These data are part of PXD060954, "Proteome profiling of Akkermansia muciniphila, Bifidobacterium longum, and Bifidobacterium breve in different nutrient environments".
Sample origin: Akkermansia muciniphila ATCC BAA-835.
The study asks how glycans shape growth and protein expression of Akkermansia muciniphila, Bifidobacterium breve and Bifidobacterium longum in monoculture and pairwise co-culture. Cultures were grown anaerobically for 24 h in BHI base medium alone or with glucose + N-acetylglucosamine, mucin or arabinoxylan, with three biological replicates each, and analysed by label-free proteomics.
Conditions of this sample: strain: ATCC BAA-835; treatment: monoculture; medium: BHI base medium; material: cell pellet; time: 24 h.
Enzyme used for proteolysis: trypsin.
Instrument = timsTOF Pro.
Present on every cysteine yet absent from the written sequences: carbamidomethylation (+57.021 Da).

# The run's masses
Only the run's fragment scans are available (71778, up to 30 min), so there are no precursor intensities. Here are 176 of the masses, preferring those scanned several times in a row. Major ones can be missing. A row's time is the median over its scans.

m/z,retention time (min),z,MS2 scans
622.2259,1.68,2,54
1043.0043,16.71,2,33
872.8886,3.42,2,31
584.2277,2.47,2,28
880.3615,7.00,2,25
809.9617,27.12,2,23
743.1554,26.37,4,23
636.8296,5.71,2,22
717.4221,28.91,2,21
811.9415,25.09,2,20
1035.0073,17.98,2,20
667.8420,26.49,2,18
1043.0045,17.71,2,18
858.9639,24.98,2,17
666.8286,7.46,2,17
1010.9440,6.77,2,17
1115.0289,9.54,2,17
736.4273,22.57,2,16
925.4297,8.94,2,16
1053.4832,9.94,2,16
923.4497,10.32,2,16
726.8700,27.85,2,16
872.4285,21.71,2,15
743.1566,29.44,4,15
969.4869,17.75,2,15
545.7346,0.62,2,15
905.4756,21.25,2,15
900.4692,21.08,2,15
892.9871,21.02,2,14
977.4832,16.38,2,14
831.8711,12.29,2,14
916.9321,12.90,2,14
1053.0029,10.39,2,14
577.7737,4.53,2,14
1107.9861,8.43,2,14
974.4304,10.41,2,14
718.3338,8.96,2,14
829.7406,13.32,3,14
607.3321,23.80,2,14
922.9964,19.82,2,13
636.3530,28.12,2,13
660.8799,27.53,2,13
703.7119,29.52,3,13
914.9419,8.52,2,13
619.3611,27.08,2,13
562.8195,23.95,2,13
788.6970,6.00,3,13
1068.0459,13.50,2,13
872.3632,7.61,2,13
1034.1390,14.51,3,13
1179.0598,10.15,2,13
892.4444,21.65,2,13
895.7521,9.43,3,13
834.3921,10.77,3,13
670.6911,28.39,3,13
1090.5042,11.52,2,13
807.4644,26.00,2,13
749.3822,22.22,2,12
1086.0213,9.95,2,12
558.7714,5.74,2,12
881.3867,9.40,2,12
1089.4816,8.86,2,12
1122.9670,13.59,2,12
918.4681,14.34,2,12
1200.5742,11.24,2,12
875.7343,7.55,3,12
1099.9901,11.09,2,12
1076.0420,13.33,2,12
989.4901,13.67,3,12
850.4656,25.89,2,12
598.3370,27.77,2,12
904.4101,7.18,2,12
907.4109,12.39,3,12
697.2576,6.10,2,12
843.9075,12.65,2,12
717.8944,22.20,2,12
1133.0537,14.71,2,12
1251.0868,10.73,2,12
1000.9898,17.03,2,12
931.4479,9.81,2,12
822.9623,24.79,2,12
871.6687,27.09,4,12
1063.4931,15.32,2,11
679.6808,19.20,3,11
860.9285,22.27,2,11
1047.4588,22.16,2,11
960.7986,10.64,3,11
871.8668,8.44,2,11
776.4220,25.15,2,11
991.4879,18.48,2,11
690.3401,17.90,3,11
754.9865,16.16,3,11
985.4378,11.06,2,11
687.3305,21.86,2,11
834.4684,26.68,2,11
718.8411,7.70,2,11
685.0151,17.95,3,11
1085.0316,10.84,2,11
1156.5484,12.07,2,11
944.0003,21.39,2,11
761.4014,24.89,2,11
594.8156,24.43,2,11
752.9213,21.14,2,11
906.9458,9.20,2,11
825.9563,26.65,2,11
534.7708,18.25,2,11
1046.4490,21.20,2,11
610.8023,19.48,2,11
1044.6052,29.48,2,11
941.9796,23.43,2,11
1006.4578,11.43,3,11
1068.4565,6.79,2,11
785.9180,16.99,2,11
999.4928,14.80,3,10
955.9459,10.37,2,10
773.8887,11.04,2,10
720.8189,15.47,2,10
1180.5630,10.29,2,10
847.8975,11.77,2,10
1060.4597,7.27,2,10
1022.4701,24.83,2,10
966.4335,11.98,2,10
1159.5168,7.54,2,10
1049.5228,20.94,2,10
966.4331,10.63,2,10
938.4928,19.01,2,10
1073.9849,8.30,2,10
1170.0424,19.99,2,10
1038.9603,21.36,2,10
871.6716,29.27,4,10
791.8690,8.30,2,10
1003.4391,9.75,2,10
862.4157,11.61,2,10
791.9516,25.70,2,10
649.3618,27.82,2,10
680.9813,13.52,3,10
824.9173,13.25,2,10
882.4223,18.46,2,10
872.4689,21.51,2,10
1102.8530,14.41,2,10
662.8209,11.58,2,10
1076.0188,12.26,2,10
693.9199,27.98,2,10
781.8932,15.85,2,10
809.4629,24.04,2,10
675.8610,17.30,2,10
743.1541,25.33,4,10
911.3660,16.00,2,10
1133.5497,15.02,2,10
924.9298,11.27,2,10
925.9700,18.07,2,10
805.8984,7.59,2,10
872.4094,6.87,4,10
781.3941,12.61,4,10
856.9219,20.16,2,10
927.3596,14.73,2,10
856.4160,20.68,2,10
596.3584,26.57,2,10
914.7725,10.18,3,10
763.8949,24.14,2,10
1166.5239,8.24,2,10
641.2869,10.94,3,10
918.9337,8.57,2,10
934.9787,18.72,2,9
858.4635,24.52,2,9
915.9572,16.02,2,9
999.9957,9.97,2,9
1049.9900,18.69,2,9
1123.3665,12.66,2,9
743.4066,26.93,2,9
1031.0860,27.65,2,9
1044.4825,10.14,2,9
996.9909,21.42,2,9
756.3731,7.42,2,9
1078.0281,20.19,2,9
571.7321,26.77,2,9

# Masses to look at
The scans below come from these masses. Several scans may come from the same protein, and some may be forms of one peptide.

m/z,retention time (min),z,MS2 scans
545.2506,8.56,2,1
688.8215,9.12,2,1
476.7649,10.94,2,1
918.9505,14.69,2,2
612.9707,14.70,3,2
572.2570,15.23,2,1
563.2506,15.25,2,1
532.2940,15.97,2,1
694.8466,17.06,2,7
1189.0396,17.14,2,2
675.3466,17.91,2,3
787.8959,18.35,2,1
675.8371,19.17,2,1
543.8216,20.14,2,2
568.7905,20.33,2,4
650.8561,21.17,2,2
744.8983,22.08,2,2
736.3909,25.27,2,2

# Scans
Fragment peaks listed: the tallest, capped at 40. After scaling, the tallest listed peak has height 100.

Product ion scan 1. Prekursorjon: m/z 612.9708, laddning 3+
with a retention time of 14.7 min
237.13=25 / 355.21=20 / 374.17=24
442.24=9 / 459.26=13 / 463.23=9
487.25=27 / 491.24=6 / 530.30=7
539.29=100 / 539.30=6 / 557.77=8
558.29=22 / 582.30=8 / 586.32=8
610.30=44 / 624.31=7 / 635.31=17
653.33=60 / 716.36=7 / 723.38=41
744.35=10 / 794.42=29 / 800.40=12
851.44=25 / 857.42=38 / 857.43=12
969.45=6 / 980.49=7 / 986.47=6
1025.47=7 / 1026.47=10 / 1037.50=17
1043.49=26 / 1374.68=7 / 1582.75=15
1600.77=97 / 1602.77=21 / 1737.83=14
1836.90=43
Call: VHPEFLAGEGFNPSHAK
Match confidence: very strong
Protein: Polyphosphate kinase-2-related domain-containing protein (Amuc_0478, B2UNU6)
Ion assignments: 237.13 -> b2, 355.21 -> y3, 374.17 -> int(PEF), 442.24 -> y4, 463.23 -> b4, 487.25 -> int(PEFL), 539.29 -> y5, 557.77 -> y11^2, 558.29 -> int(PEFLA), 582.30 -> a5, 610.30 -> b5, 653.33 -> y6, 723.38 -> b6, 794.42 -> b7, 800.40 -> y7, 851.44 -> b8, 857.43 -> y8, 969.45 -> y9-17, 980.49 -> b9, 986.47 -> y9, 1025.47 -> y10-18, 1026.47 -> y10-17, 1037.50 -> b10, 1043.49 -> y10, 1374.68 -> y13, 1582.75 -> y15-18, 1600.77 -> y15, 1737.83 -> y16, 1836.90 -> precursor

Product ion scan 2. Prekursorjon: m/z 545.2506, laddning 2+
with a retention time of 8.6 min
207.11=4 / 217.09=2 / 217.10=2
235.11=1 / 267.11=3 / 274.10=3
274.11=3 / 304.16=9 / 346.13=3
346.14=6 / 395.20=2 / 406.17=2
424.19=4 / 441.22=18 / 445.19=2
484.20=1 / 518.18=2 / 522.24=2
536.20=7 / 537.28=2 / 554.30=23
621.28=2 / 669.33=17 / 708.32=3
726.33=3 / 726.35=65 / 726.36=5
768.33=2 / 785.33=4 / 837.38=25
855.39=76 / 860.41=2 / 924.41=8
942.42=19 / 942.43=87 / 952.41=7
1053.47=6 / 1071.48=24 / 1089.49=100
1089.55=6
Call: FSEGDIHER
Match confidence: very strong
Protein: Polyphosphate kinase-2-related domain-containing protein (Amuc_0478, B2UNU6)
Ion assignments: 207.11 -> a2, 217.10 -> b2-18, 235.11 -> b2, 267.11 -> int(HE), 304.16 -> y2, 346.14 -> b3-18, 424.19 -> y3-17, 441.22 -> y3, 518.18 -> b5-18, 536.20 -> b5, 537.28 -> y4-17, 554.30 -> y4, 669.33 -> y5, 726.35 -> y6, 768.33 -> b7-18, 837.38 -> y7-18, 855.39 -> y7, 924.41 -> y8-18, 942.43 -> y8, 1089.49 -> precursor

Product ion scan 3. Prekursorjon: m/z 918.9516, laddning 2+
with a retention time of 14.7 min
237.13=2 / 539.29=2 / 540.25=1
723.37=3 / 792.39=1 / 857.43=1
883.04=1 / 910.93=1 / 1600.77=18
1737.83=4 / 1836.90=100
Same neutral mass as scan 1, at another charge and at about the same time. Shared peaks include that scan's b2, b6, y5, y8, y15 and y16.
Call: VHPEFLAGEGFNPSHAK
Match confidence: strong
Protein: Polyphosphate kinase-2-related domain-containing protein (Amuc_0478, B2UNU6)
Ion assignments: 237.13 -> b2, 539.29 -> y5, 723.37 -> b6, 792.39 -> y15-17^2, 857.43 -> y8, 1600.77 -> y15, 1737.83 -> y16, 1836.90 -> precursor

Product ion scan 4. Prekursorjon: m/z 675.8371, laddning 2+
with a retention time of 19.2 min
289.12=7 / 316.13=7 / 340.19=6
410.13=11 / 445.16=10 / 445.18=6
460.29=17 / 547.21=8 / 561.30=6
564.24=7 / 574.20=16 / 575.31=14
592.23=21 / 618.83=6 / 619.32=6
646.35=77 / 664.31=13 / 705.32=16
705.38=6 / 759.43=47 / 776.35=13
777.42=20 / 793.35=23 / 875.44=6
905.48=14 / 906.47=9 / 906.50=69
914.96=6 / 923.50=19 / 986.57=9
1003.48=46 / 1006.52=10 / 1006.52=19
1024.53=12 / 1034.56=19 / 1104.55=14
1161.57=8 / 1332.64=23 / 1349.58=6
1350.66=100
Call: N(+0.98)GGSQFLADTLAR
Match confidence: strong
Protein: UDP-galactopyranose mutase (Amuc_1072, B2UR13)
Ion assignments: 445.16 -> b5, 460.29 -> y4, 561.30 -> y10^2, 564.24 -> a6, 575.31 -> y5, 592.23 -> b6, 646.35 -> y6, 705.32 -> b7, 759.43 -> y7, 776.35 -> b8, 906.50 -> y8, 1034.56 -> y9, 1161.57 -> y11-17, 1350.66 -> precursor

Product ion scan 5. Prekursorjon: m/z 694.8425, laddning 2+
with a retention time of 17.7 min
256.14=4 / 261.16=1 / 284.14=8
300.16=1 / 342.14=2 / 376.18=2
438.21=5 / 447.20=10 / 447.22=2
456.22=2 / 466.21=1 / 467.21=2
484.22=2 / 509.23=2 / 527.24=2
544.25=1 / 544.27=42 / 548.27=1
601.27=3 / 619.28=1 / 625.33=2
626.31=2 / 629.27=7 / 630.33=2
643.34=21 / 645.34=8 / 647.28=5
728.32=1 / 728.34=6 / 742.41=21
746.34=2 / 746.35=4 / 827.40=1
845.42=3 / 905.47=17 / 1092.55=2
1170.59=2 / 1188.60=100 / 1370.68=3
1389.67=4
Call: EAPWYVVPADNK
Match confidence: very strong
Protein: Polyphosphate kinase-2-related domain-containing protein (Amuc_0478, B2UNU6)
Ion assignments: 256.14 -> int(PW-28), 261.16 -> y2, 284.14 -> int(PW), 376.18 -> y3, 447.20 -> int(PWY), 447.22 -> y4, 456.22 -> a4, 466.21 -> b4-18, 484.22 -> b4, 544.27 -> y5, 619.28 -> a5, 625.33 -> y6-18, 626.31 -> y6-17, 629.27 -> b5-18, 630.33 -> y11^2, 643.34 -> y6, 645.34 -> int(PWYVV), 647.28 -> b5, 728.34 -> b6-18, 742.41 -> y7, 746.35 -> b6, 827.40 -> b7-18, 845.42 -> b7, 905.47 -> y8, 1170.59 -> y10-18, 1188.60 -> y10

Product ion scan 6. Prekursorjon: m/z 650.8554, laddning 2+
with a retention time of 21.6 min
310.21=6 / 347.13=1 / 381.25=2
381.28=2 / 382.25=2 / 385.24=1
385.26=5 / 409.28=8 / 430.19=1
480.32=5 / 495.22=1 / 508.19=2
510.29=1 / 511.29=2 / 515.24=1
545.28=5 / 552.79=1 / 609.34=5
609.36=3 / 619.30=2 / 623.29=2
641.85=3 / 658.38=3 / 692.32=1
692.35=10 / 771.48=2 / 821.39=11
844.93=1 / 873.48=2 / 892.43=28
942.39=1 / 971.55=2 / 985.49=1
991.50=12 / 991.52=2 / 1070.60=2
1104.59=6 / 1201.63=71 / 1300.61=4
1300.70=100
Call: VPLVAEFCPLR
Match confidence: very strong
Protein: ABC transporter related (Amuc_0361, B2UMZ4)
Ion assignments: 310.21 -> b3, 381.25 -> int(PLVA), 381.28 -> a4, 385.26 -> y3, 409.28 -> b4, 480.32 -> b5, 508.19 -> int(AEFC), 510.29 -> int(PLVAE), 545.28 -> y4, 552.79 -> y9^2, 609.36 -> b6, 641.85 -> precursor-18^2, 692.35 -> y5, 821.39 -> y6, 892.43 -> y7, 991.50 -> y8, 1104.59 -> y9, 1201.63 -> y10, 1300.70 -> precursor

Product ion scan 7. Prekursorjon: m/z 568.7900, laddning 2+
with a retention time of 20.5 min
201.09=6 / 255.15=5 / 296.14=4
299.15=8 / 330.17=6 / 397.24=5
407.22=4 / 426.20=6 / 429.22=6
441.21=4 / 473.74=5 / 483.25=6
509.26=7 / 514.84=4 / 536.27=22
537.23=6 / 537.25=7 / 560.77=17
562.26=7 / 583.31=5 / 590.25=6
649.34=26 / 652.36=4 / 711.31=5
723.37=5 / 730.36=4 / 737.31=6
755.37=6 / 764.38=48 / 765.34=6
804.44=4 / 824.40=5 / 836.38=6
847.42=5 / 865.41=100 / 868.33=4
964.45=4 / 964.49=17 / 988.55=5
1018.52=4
Call: AEMRLEYPK
Match confidence: very weak
Protein: Polyphosphate kinase-2-related domain-containing protein (Amuc_0478, B2UNU6), if the peptide is right
Ion assignments: 201.09 -> b2, 407.22 -> y3, 536.27 -> y4, 583.31 -> b5-18, 730.36 -> b6

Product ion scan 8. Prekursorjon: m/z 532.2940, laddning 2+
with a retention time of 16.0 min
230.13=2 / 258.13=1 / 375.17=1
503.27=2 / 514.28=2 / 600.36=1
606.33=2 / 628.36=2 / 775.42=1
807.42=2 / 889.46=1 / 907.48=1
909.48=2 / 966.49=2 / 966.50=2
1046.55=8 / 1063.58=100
Call: RGMIGIFNR
Match confidence: strong
Protein: Polyphosphate kinase-2-related domain-containing protein (Amuc_0478, B2UNU6)
Ion assignments: 600.36 -> a6, 606.33 -> y5, 628.36 -> b6, 775.42 -> b7, 889.46 -> b8, 907.48 -> y8, 1063.58 -> precursor

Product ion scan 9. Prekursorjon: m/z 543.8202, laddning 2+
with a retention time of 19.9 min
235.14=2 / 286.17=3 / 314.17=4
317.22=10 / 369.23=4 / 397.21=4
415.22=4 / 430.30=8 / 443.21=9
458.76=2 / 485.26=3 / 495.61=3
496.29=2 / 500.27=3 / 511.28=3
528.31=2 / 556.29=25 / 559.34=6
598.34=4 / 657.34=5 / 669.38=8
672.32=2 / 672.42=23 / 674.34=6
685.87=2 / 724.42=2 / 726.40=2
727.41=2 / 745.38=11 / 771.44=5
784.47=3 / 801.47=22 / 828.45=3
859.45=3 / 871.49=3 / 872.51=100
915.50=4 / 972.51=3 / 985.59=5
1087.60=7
Call: TIAELELLGK
Match confidence: very strong
Protein: ABC transporter related (Amuc_0361, B2UMZ4)
Ion assignments: 286.17 -> b3, 314.17 -> int(IAE), 317.22 -> y3, 397.21 -> b4-18, 415.22 -> b4, 430.30 -> y4, 443.21 -> int(AELE), 485.26 -> int(ELEL), 528.31 -> b5, 559.34 -> y5, 657.34 -> b6, 672.42 -> y6, 801.47 -> y7, 872.51 -> y8, 985.59 -> y9

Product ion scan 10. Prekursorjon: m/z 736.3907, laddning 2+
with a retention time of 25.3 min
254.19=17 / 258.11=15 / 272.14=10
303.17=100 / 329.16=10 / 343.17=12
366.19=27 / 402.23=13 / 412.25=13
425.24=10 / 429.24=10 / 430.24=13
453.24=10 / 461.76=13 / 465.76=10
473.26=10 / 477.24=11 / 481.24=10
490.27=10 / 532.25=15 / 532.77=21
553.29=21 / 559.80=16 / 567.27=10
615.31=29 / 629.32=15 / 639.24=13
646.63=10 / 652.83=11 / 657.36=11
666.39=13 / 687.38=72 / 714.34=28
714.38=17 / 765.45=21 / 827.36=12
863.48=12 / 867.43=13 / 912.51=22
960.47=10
Call: unassigned

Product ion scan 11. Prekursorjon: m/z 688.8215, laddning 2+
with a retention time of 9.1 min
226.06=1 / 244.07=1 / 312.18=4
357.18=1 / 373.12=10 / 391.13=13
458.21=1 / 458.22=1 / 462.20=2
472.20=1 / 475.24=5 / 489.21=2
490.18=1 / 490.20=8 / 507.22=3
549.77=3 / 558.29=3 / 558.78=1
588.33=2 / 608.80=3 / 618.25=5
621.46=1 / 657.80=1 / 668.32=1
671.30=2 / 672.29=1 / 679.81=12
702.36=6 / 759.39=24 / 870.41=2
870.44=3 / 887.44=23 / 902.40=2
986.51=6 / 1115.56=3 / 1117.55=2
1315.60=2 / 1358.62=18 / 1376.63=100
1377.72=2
Call: CTEVQGNLYHR
Match confidence: very strong
Protein: UDP-galactopyranose mutase (Amuc_1072, B2UR13)
Ion assignments: 244.07 -> b2-18, 312.18 -> y2, 357.18 -> int(EVQ), 373.12 -> b3-18, 391.13 -> b3, 458.22 -> y3-17, 475.24 -> y3, 490.20 -> b4, 549.77 -> y9-17^2, 558.29 -> y9^2, 588.33 -> y4, 608.80 -> y10^2, 618.25 -> b5, 679.81 -> precursor-18^2, 702.36 -> y5, 759.39 -> y6, 870.41 -> y7-17, 887.44 -> y7, 902.40 -> b8, 986.51 -> y8, 1115.56 -> y9, 1376.63 -> precursor

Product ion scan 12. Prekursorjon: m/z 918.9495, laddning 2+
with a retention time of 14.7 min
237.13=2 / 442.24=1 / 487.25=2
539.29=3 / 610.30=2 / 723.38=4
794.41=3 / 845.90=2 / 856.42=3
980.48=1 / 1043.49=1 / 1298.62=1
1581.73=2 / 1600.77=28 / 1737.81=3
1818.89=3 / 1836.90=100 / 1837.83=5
The same precursor as scan 3 and at about the same time. Recurring here: that scan's b2, b6, y5, y15 and y16.
Call: VHPEFLAGEGFNPSHAK
Match confidence: very strong
Protein: Polyphosphate kinase-2-related domain-containing protein (Amuc_0478, B2UNU6)
Ion assignments: 237.13 -> b2, 442.24 -> y4, 539.29 -> y5, 610.30 -> b5, 723.38 -> b6, 794.41 -> b7, 845.90 -> b16^2, 980.48 -> b9, 1043.49 -> y10, 1298.62 -> b12, 1600.77 -> y15, 1737.81 -> y16, 1836.90 -> precursor

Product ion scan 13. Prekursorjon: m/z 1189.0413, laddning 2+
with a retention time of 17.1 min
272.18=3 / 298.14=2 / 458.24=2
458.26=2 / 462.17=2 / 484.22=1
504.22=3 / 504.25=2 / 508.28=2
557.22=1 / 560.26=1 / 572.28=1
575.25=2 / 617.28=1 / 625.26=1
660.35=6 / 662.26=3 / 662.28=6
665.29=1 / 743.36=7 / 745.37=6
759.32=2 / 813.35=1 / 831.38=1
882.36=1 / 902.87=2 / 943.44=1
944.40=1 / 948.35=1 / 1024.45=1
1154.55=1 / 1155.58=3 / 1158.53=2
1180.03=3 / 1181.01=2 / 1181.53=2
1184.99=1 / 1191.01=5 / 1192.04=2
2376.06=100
Call: unassigned

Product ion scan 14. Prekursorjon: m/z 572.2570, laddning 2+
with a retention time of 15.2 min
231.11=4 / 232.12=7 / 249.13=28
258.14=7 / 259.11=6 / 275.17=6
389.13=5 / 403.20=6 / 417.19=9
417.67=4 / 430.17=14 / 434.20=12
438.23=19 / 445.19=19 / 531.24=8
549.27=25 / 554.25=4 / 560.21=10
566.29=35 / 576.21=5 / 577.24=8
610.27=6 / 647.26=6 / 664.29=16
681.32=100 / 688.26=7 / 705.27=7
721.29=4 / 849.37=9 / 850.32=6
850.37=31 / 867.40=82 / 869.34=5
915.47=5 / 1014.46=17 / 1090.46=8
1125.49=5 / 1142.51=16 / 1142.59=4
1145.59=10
Call: EFWDQYQK
Match confidence: very strong
Protein: Polyphosphate kinase-2-related domain-containing protein (Amuc_0478, B2UNU6)
Ion assignments: 249.13 -> a2, 258.14 -> y2-17, 259.11 -> b2-18, 275.17 -> y2, 430.17 -> int(WDQ), 434.20 -> y6^2, 438.23 -> y3, 445.19 -> b3-18, 549.27 -> y4-17, 560.21 -> b4-18, 566.29 -> y4, 577.24 -> int(FWDQ), 664.29 -> y5-17, 681.32 -> y5, 688.26 -> b5-18, 849.37 -> y6-18, 850.37 -> y6-17, 867.40 -> y6, 869.34 -> b6, 1014.46 -> y7

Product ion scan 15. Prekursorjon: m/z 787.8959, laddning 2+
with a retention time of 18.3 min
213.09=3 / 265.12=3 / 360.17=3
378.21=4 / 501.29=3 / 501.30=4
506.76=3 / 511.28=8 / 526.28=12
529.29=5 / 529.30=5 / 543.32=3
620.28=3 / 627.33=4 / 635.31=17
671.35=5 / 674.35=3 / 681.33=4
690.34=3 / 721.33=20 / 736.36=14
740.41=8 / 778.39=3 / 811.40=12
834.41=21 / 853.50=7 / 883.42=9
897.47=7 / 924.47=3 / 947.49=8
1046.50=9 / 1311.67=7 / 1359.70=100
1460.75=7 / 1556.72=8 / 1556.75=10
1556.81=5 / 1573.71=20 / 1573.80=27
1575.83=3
Call: TLNSLYFTPYNNK
Match confidence: strong
Protein: UDP-galactopyranose mutase (Amuc_1072, B2UR13)
Ion assignments: 511.28 -> b5-18, 529.30 -> b5, 635.31 -> y5, 674.35 -> b6-18, 736.36 -> y6, 1046.50 -> y8

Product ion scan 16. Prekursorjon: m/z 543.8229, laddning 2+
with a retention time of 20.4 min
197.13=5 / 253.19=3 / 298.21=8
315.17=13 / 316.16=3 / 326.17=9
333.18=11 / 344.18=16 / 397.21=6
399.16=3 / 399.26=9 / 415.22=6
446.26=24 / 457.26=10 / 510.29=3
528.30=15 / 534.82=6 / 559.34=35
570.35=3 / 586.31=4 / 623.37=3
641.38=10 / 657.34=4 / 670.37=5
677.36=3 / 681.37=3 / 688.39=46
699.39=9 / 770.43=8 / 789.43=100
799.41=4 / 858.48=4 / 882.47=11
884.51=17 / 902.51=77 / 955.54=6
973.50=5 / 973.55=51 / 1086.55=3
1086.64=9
The same precursor as scan 9 and at about the same time. Shared peaks include scan 9's b4, b5, b6 and y5.
Call: TIAELELLGK
Match confidence: strong
Protein: ABC transporter related (Amuc_0361, B2UMZ4)
Ion assignments: 197.13 -> b2-18, 397.21 -> b4-18, 415.22 -> b4, 510.29 -> b5-18, 528.30 -> b5, 534.82 -> precursor-18^2, 559.34 -> y5, 657.34 -> b6, 770.43 -> b7, 1086.64 -> precursor

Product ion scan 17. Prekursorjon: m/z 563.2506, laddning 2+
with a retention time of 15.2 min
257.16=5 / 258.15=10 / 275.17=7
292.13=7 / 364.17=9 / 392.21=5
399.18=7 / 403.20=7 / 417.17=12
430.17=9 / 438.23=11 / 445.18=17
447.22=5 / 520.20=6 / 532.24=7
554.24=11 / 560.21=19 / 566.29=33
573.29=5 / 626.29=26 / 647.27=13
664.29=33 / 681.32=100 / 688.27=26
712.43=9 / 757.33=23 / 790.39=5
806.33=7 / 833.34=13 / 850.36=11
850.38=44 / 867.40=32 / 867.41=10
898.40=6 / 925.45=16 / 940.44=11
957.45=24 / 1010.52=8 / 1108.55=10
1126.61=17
Compared with scan 14, the neutral mass is about 18.01 Da lighter. Shared peaks include that scan's y3, y4, y5 and y6.
Call: (-18.01)-EFWDQYQK
Match confidence: moderate
Protein: Polyphosphate kinase-2-related domain-containing protein (Amuc_0478, B2UNU6), if the peptide is right
Ion assignments: 258.15 -> y2-17, 292.13 -> int(QY), 430.17 -> int(WDQ), 438.23 -> y3, 445.18 -> b3, 554.24 -> precursor-18^2, 560.21 -> b4, 566.29 -> y4, 664.29 -> y5-17, 681.32 -> y5, 688.27 -> b5, 850.38 -> y6-17, 867.40 -> y6

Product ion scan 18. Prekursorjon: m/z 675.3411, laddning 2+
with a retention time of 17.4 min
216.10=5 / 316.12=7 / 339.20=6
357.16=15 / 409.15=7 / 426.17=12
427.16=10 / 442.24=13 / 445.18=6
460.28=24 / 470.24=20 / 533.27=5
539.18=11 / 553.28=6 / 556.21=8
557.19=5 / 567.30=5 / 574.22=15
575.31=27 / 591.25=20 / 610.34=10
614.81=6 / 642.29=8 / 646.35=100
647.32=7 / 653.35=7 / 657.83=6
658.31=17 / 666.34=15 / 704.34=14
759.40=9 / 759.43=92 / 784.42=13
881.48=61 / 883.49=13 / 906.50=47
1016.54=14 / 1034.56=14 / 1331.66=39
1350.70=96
Compared with scan 4, the neutral mass is about 0.99 Da lighter. The peaks in common include scan 4's y4, y5, y6, y7, y8 and y9. Shifted by that mass: scan 4's b6 to 591.25, b7 to 704.34.
Call: NGGSQFLADTLAR
Match confidence: very strong
Protein: UDP-galactopyranose mutase (Amuc_1072, B2UR13)
Ion assignments: 216.10 -> int(SQ), 316.12 -> b4, 426.17 -> b5-18, 427.16 -> b5-17, 460.28 -> y4, 574.22 -> b6-17, 575.31 -> y5, 591.25 -> b6, 646.35 -> y6, 666.34 -> precursor-18^2, 704.34 -> b7, 759.43 -> y7, 906.50 -> y8, 1016.54 -> y9-18, 1034.56 -> y9
Likely co-fragmented peptide: MPQLPPGQDVLR (2+, m/z 675.86): 357.16 -> b3, 470.24 -> b4, 567.30 -> b5, 881.48 -> y8

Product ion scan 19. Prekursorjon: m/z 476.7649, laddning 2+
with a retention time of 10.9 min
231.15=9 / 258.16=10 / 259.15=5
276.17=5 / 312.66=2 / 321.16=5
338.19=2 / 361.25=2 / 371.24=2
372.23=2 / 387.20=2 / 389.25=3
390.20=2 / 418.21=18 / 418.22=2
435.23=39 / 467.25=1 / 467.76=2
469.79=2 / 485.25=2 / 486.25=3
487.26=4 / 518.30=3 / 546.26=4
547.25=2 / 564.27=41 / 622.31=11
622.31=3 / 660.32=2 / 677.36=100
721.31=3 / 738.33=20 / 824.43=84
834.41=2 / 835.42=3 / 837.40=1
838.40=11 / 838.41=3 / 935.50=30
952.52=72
Call: KFIEPYR
Match confidence: strong
Protein: Polyphosphate kinase-2-related domain-containing protein (Amuc_0478, B2UNU6)
Ion assignments: 258.16 -> b2-18, 259.15 -> b2-17, 276.17 -> b2, 321.16 -> y2-17, 338.19 -> y2, 361.25 -> a3, 371.24 -> b3-18, 372.23 -> b3-17, 389.25 -> b3, 390.20 -> int(FIE), 418.21 -> y3-17, 435.23 -> y3, 467.76 -> precursor-18^2, 487.26 -> int(FIEP), 518.30 -> b4, 546.26 -> y4-18, 547.25 -> y4-17, 564.27 -> y4, 660.32 -> y5-17, 677.36 -> y5, 824.43 -> y6, 952.52 -> precursor

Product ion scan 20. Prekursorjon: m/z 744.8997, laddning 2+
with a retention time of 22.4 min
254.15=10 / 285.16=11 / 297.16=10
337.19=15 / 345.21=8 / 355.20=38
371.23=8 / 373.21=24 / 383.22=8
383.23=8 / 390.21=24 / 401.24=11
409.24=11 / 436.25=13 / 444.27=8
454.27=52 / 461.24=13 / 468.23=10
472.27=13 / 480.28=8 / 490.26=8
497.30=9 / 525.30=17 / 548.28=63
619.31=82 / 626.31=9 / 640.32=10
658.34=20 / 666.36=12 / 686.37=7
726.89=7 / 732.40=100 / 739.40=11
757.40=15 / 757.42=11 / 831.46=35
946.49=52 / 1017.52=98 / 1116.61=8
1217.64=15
Call: ASLTVADVLASAASGR
Match confidence: very strong
Protein: ABC transporter related (Amuc_0361, B2UMZ4)
Ion assignments: 254.15 -> b3-18, 345.21 -> a4, 355.20 -> b4-18, 371.23 -> int(VLAS), 373.21 -> b4, 390.21 -> y4, 454.27 -> b5-18, 461.24 -> y5, 472.27 -> b5, 525.30 -> b6-18, 548.28 -> y6, 619.31 -> y7, 658.34 -> b7, 732.40 -> y8, 739.40 -> b8-18, 757.42 -> b8, 831.46 -> y9, 946.49 -> y10, 1017.52 -> y11, 1116.61 -> y12, 1217.64 -> y13

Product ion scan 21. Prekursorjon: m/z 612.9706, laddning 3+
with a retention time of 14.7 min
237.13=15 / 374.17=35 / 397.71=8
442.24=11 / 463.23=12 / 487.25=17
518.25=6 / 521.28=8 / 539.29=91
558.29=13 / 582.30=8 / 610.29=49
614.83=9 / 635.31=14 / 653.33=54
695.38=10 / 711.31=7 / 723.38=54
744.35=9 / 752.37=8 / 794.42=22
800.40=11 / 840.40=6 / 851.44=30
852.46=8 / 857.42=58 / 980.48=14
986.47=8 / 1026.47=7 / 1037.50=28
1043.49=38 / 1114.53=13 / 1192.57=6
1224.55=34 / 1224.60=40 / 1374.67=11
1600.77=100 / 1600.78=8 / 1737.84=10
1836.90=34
The same precursor as scan 1 and at about the same time. Recurring here: that scan's y6, y7, y8, y9, y10, y13, y15 and y16.
Call: VHPEFLAGEGFNPSHAK
Match confidence: very strong
Protein: Polyphosphate kinase-2-related domain-containing protein (Amuc_0478, B2UNU6)
Ion assignments: 237.13 -> b2, 374.17 -> int(PEF), 397.71 -> b7^2, 442.24 -> y4, 463.23 -> b4, 487.25 -> int(PEFL), 521.28 -> y5-18, 539.29 -> y5, 558.29 -> int(PEFLA), 582.30 -> a5, 610.29 -> b5, 653.33 -> y6, 695.38 -> a6, 723.38 -> b6, 752.37 -> y14^2, 794.42 -> b7, 800.40 -> y7, 840.40 -> y8-17, 851.44 -> b8, 857.42 -> y8, 980.48 -> b9, 986.47 -> y9, 1026.47 -> y10-17, 1037.50 -> b10, 1043.49 -> y10, 1114.53 -> y11, 1374.67 -> y13, 1600.78 -> y15, 1737.84 -> y16, 1836.90 -> precursor

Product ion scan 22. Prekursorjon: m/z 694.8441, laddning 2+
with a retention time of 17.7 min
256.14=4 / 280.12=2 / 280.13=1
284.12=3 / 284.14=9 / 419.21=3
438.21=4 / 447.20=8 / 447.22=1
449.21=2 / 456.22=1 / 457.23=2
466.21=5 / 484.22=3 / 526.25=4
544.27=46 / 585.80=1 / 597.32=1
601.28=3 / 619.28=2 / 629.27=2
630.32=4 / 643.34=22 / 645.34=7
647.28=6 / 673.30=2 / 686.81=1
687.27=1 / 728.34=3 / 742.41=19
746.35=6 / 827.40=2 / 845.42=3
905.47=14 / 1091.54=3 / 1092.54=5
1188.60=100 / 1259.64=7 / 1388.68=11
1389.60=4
Same precursor as scan 5 and at about the same time. The peaks in common include scan 5's b7, y4, y5, y6, y7, y8, y10 and y11^2.
Call: EAPWYVVPADNK
Match confidence: very strong
Protein: Polyphosphate kinase-2-related domain-containing protein (Amuc_0478, B2UNU6)
Ion assignments: 280.13 -> b3-18, 284.12 -> int(PAD), 447.20 -> int(PWY), 447.22 -> y4, 449.21 -> int(WYV), 456.22 -> a4, 466.21 -> b4-18, 484.22 -> b4, 544.27 -> y5, 585.80 -> y10-18^2, 619.28 -> a5, 629.27 -> b5-18, 630.32 -> y11^2, 643.34 -> y6, 645.34 -> int(PWYVV), 647.28 -> b5, 728.34 -> b6-18, 742.41 -> y7, 746.35 -> b6, 827.40 -> b7-18, 845.42 -> b7, 905.47 -> y8, 1091.54 -> y9, 1188.60 -> y10, 1259.64 -> y11, 1388.68 -> precursor

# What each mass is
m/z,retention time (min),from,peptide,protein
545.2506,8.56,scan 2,FSEGDIHER,Polyphosphate kinase-2-related domain-containing protein (B2UNU6)
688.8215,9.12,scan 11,CTEVQGNLYHR,UDP-galactopyranose mutase (B2UR13)
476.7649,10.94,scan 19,KFIEPYR,Polyphosphate kinase-2-related domain-containing protein (B2UNU6)
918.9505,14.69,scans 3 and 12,VHPEFLAGEGFNPSHAK,Polyphosphate kinase-2-related domain-containing protein (B2UNU6)
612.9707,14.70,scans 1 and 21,VHPEFLAGEGFNPSHAK,Polyphosphate kinase-2-related domain-containing protein (B2UNU6)
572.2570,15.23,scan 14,EFWDQYQK,Polyphosphate kinase-2-related domain-containing protein (B2UNU6)
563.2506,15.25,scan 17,(-18.01)-EFWDQYQK (uncertain),"Polyphosphate kinase-2-related domain-containing protein (B2UNU6), if the peptide is right"
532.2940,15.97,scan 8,RGMIGIFNR,Polyphosphate kinase-2-related domain-containing protein (B2UNU6)
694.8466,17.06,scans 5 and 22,EAPWYVVPADNK,Polyphosphate kinase-2-related domain-containing protein (B2UNU6)
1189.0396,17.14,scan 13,unassigned,-
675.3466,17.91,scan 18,NGGSQFLADTLAR,UDP-galactopyranose mutase (B2UR13)
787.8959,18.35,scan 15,TLNSLYFTPYNNK,UDP-galactopyranose mutase (B2UR13)
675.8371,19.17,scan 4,N(+0.98)GGSQFLADTLAR,UDP-galactopyranose mutase (B2UR13)
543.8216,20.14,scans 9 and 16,TIAELELLGK,ABC transporter related (B2UMZ4)
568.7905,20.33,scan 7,AEMRLEYPK (only a guess),"Polyphosphate kinase-2-related domain-containing protein (B2UNU6), if the peptide is right"
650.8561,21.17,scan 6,VPLVAEFCPLR,ABC transporter related (B2UMZ4)
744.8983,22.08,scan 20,ASLTVADVLASAASGR,ABC transporter related (B2UMZ4)
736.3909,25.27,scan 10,unassigned,-

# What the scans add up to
- Scans 1, 2, 3, 5, 8, 12, 14, 19, 21 and 22: 6 peptides of Polyphosphate kinase-2-related domain-containing protein (Amuc_0478, B2UNU6). These scans cover residues 14-20, 130-138, 149-165, 219-235 and 248-259 of its 308 residues. Scans 7 and 17 may belong here too.
- Scans 4, 11, 15 and 18: 3 peptides of UDP-galactopyranose mutase (Amuc_1072, B2UR13). These scans cover residues 42-52, 144-156 and 205-217 of its 421 residues.
- Scans 6, 9, 16 and 20: 3 peptides of ABC transporter related (Amuc_0361, B2UMZ4). These scans cover residues 108-123, 990-1000 and 1087-1096 of its 1194 residues.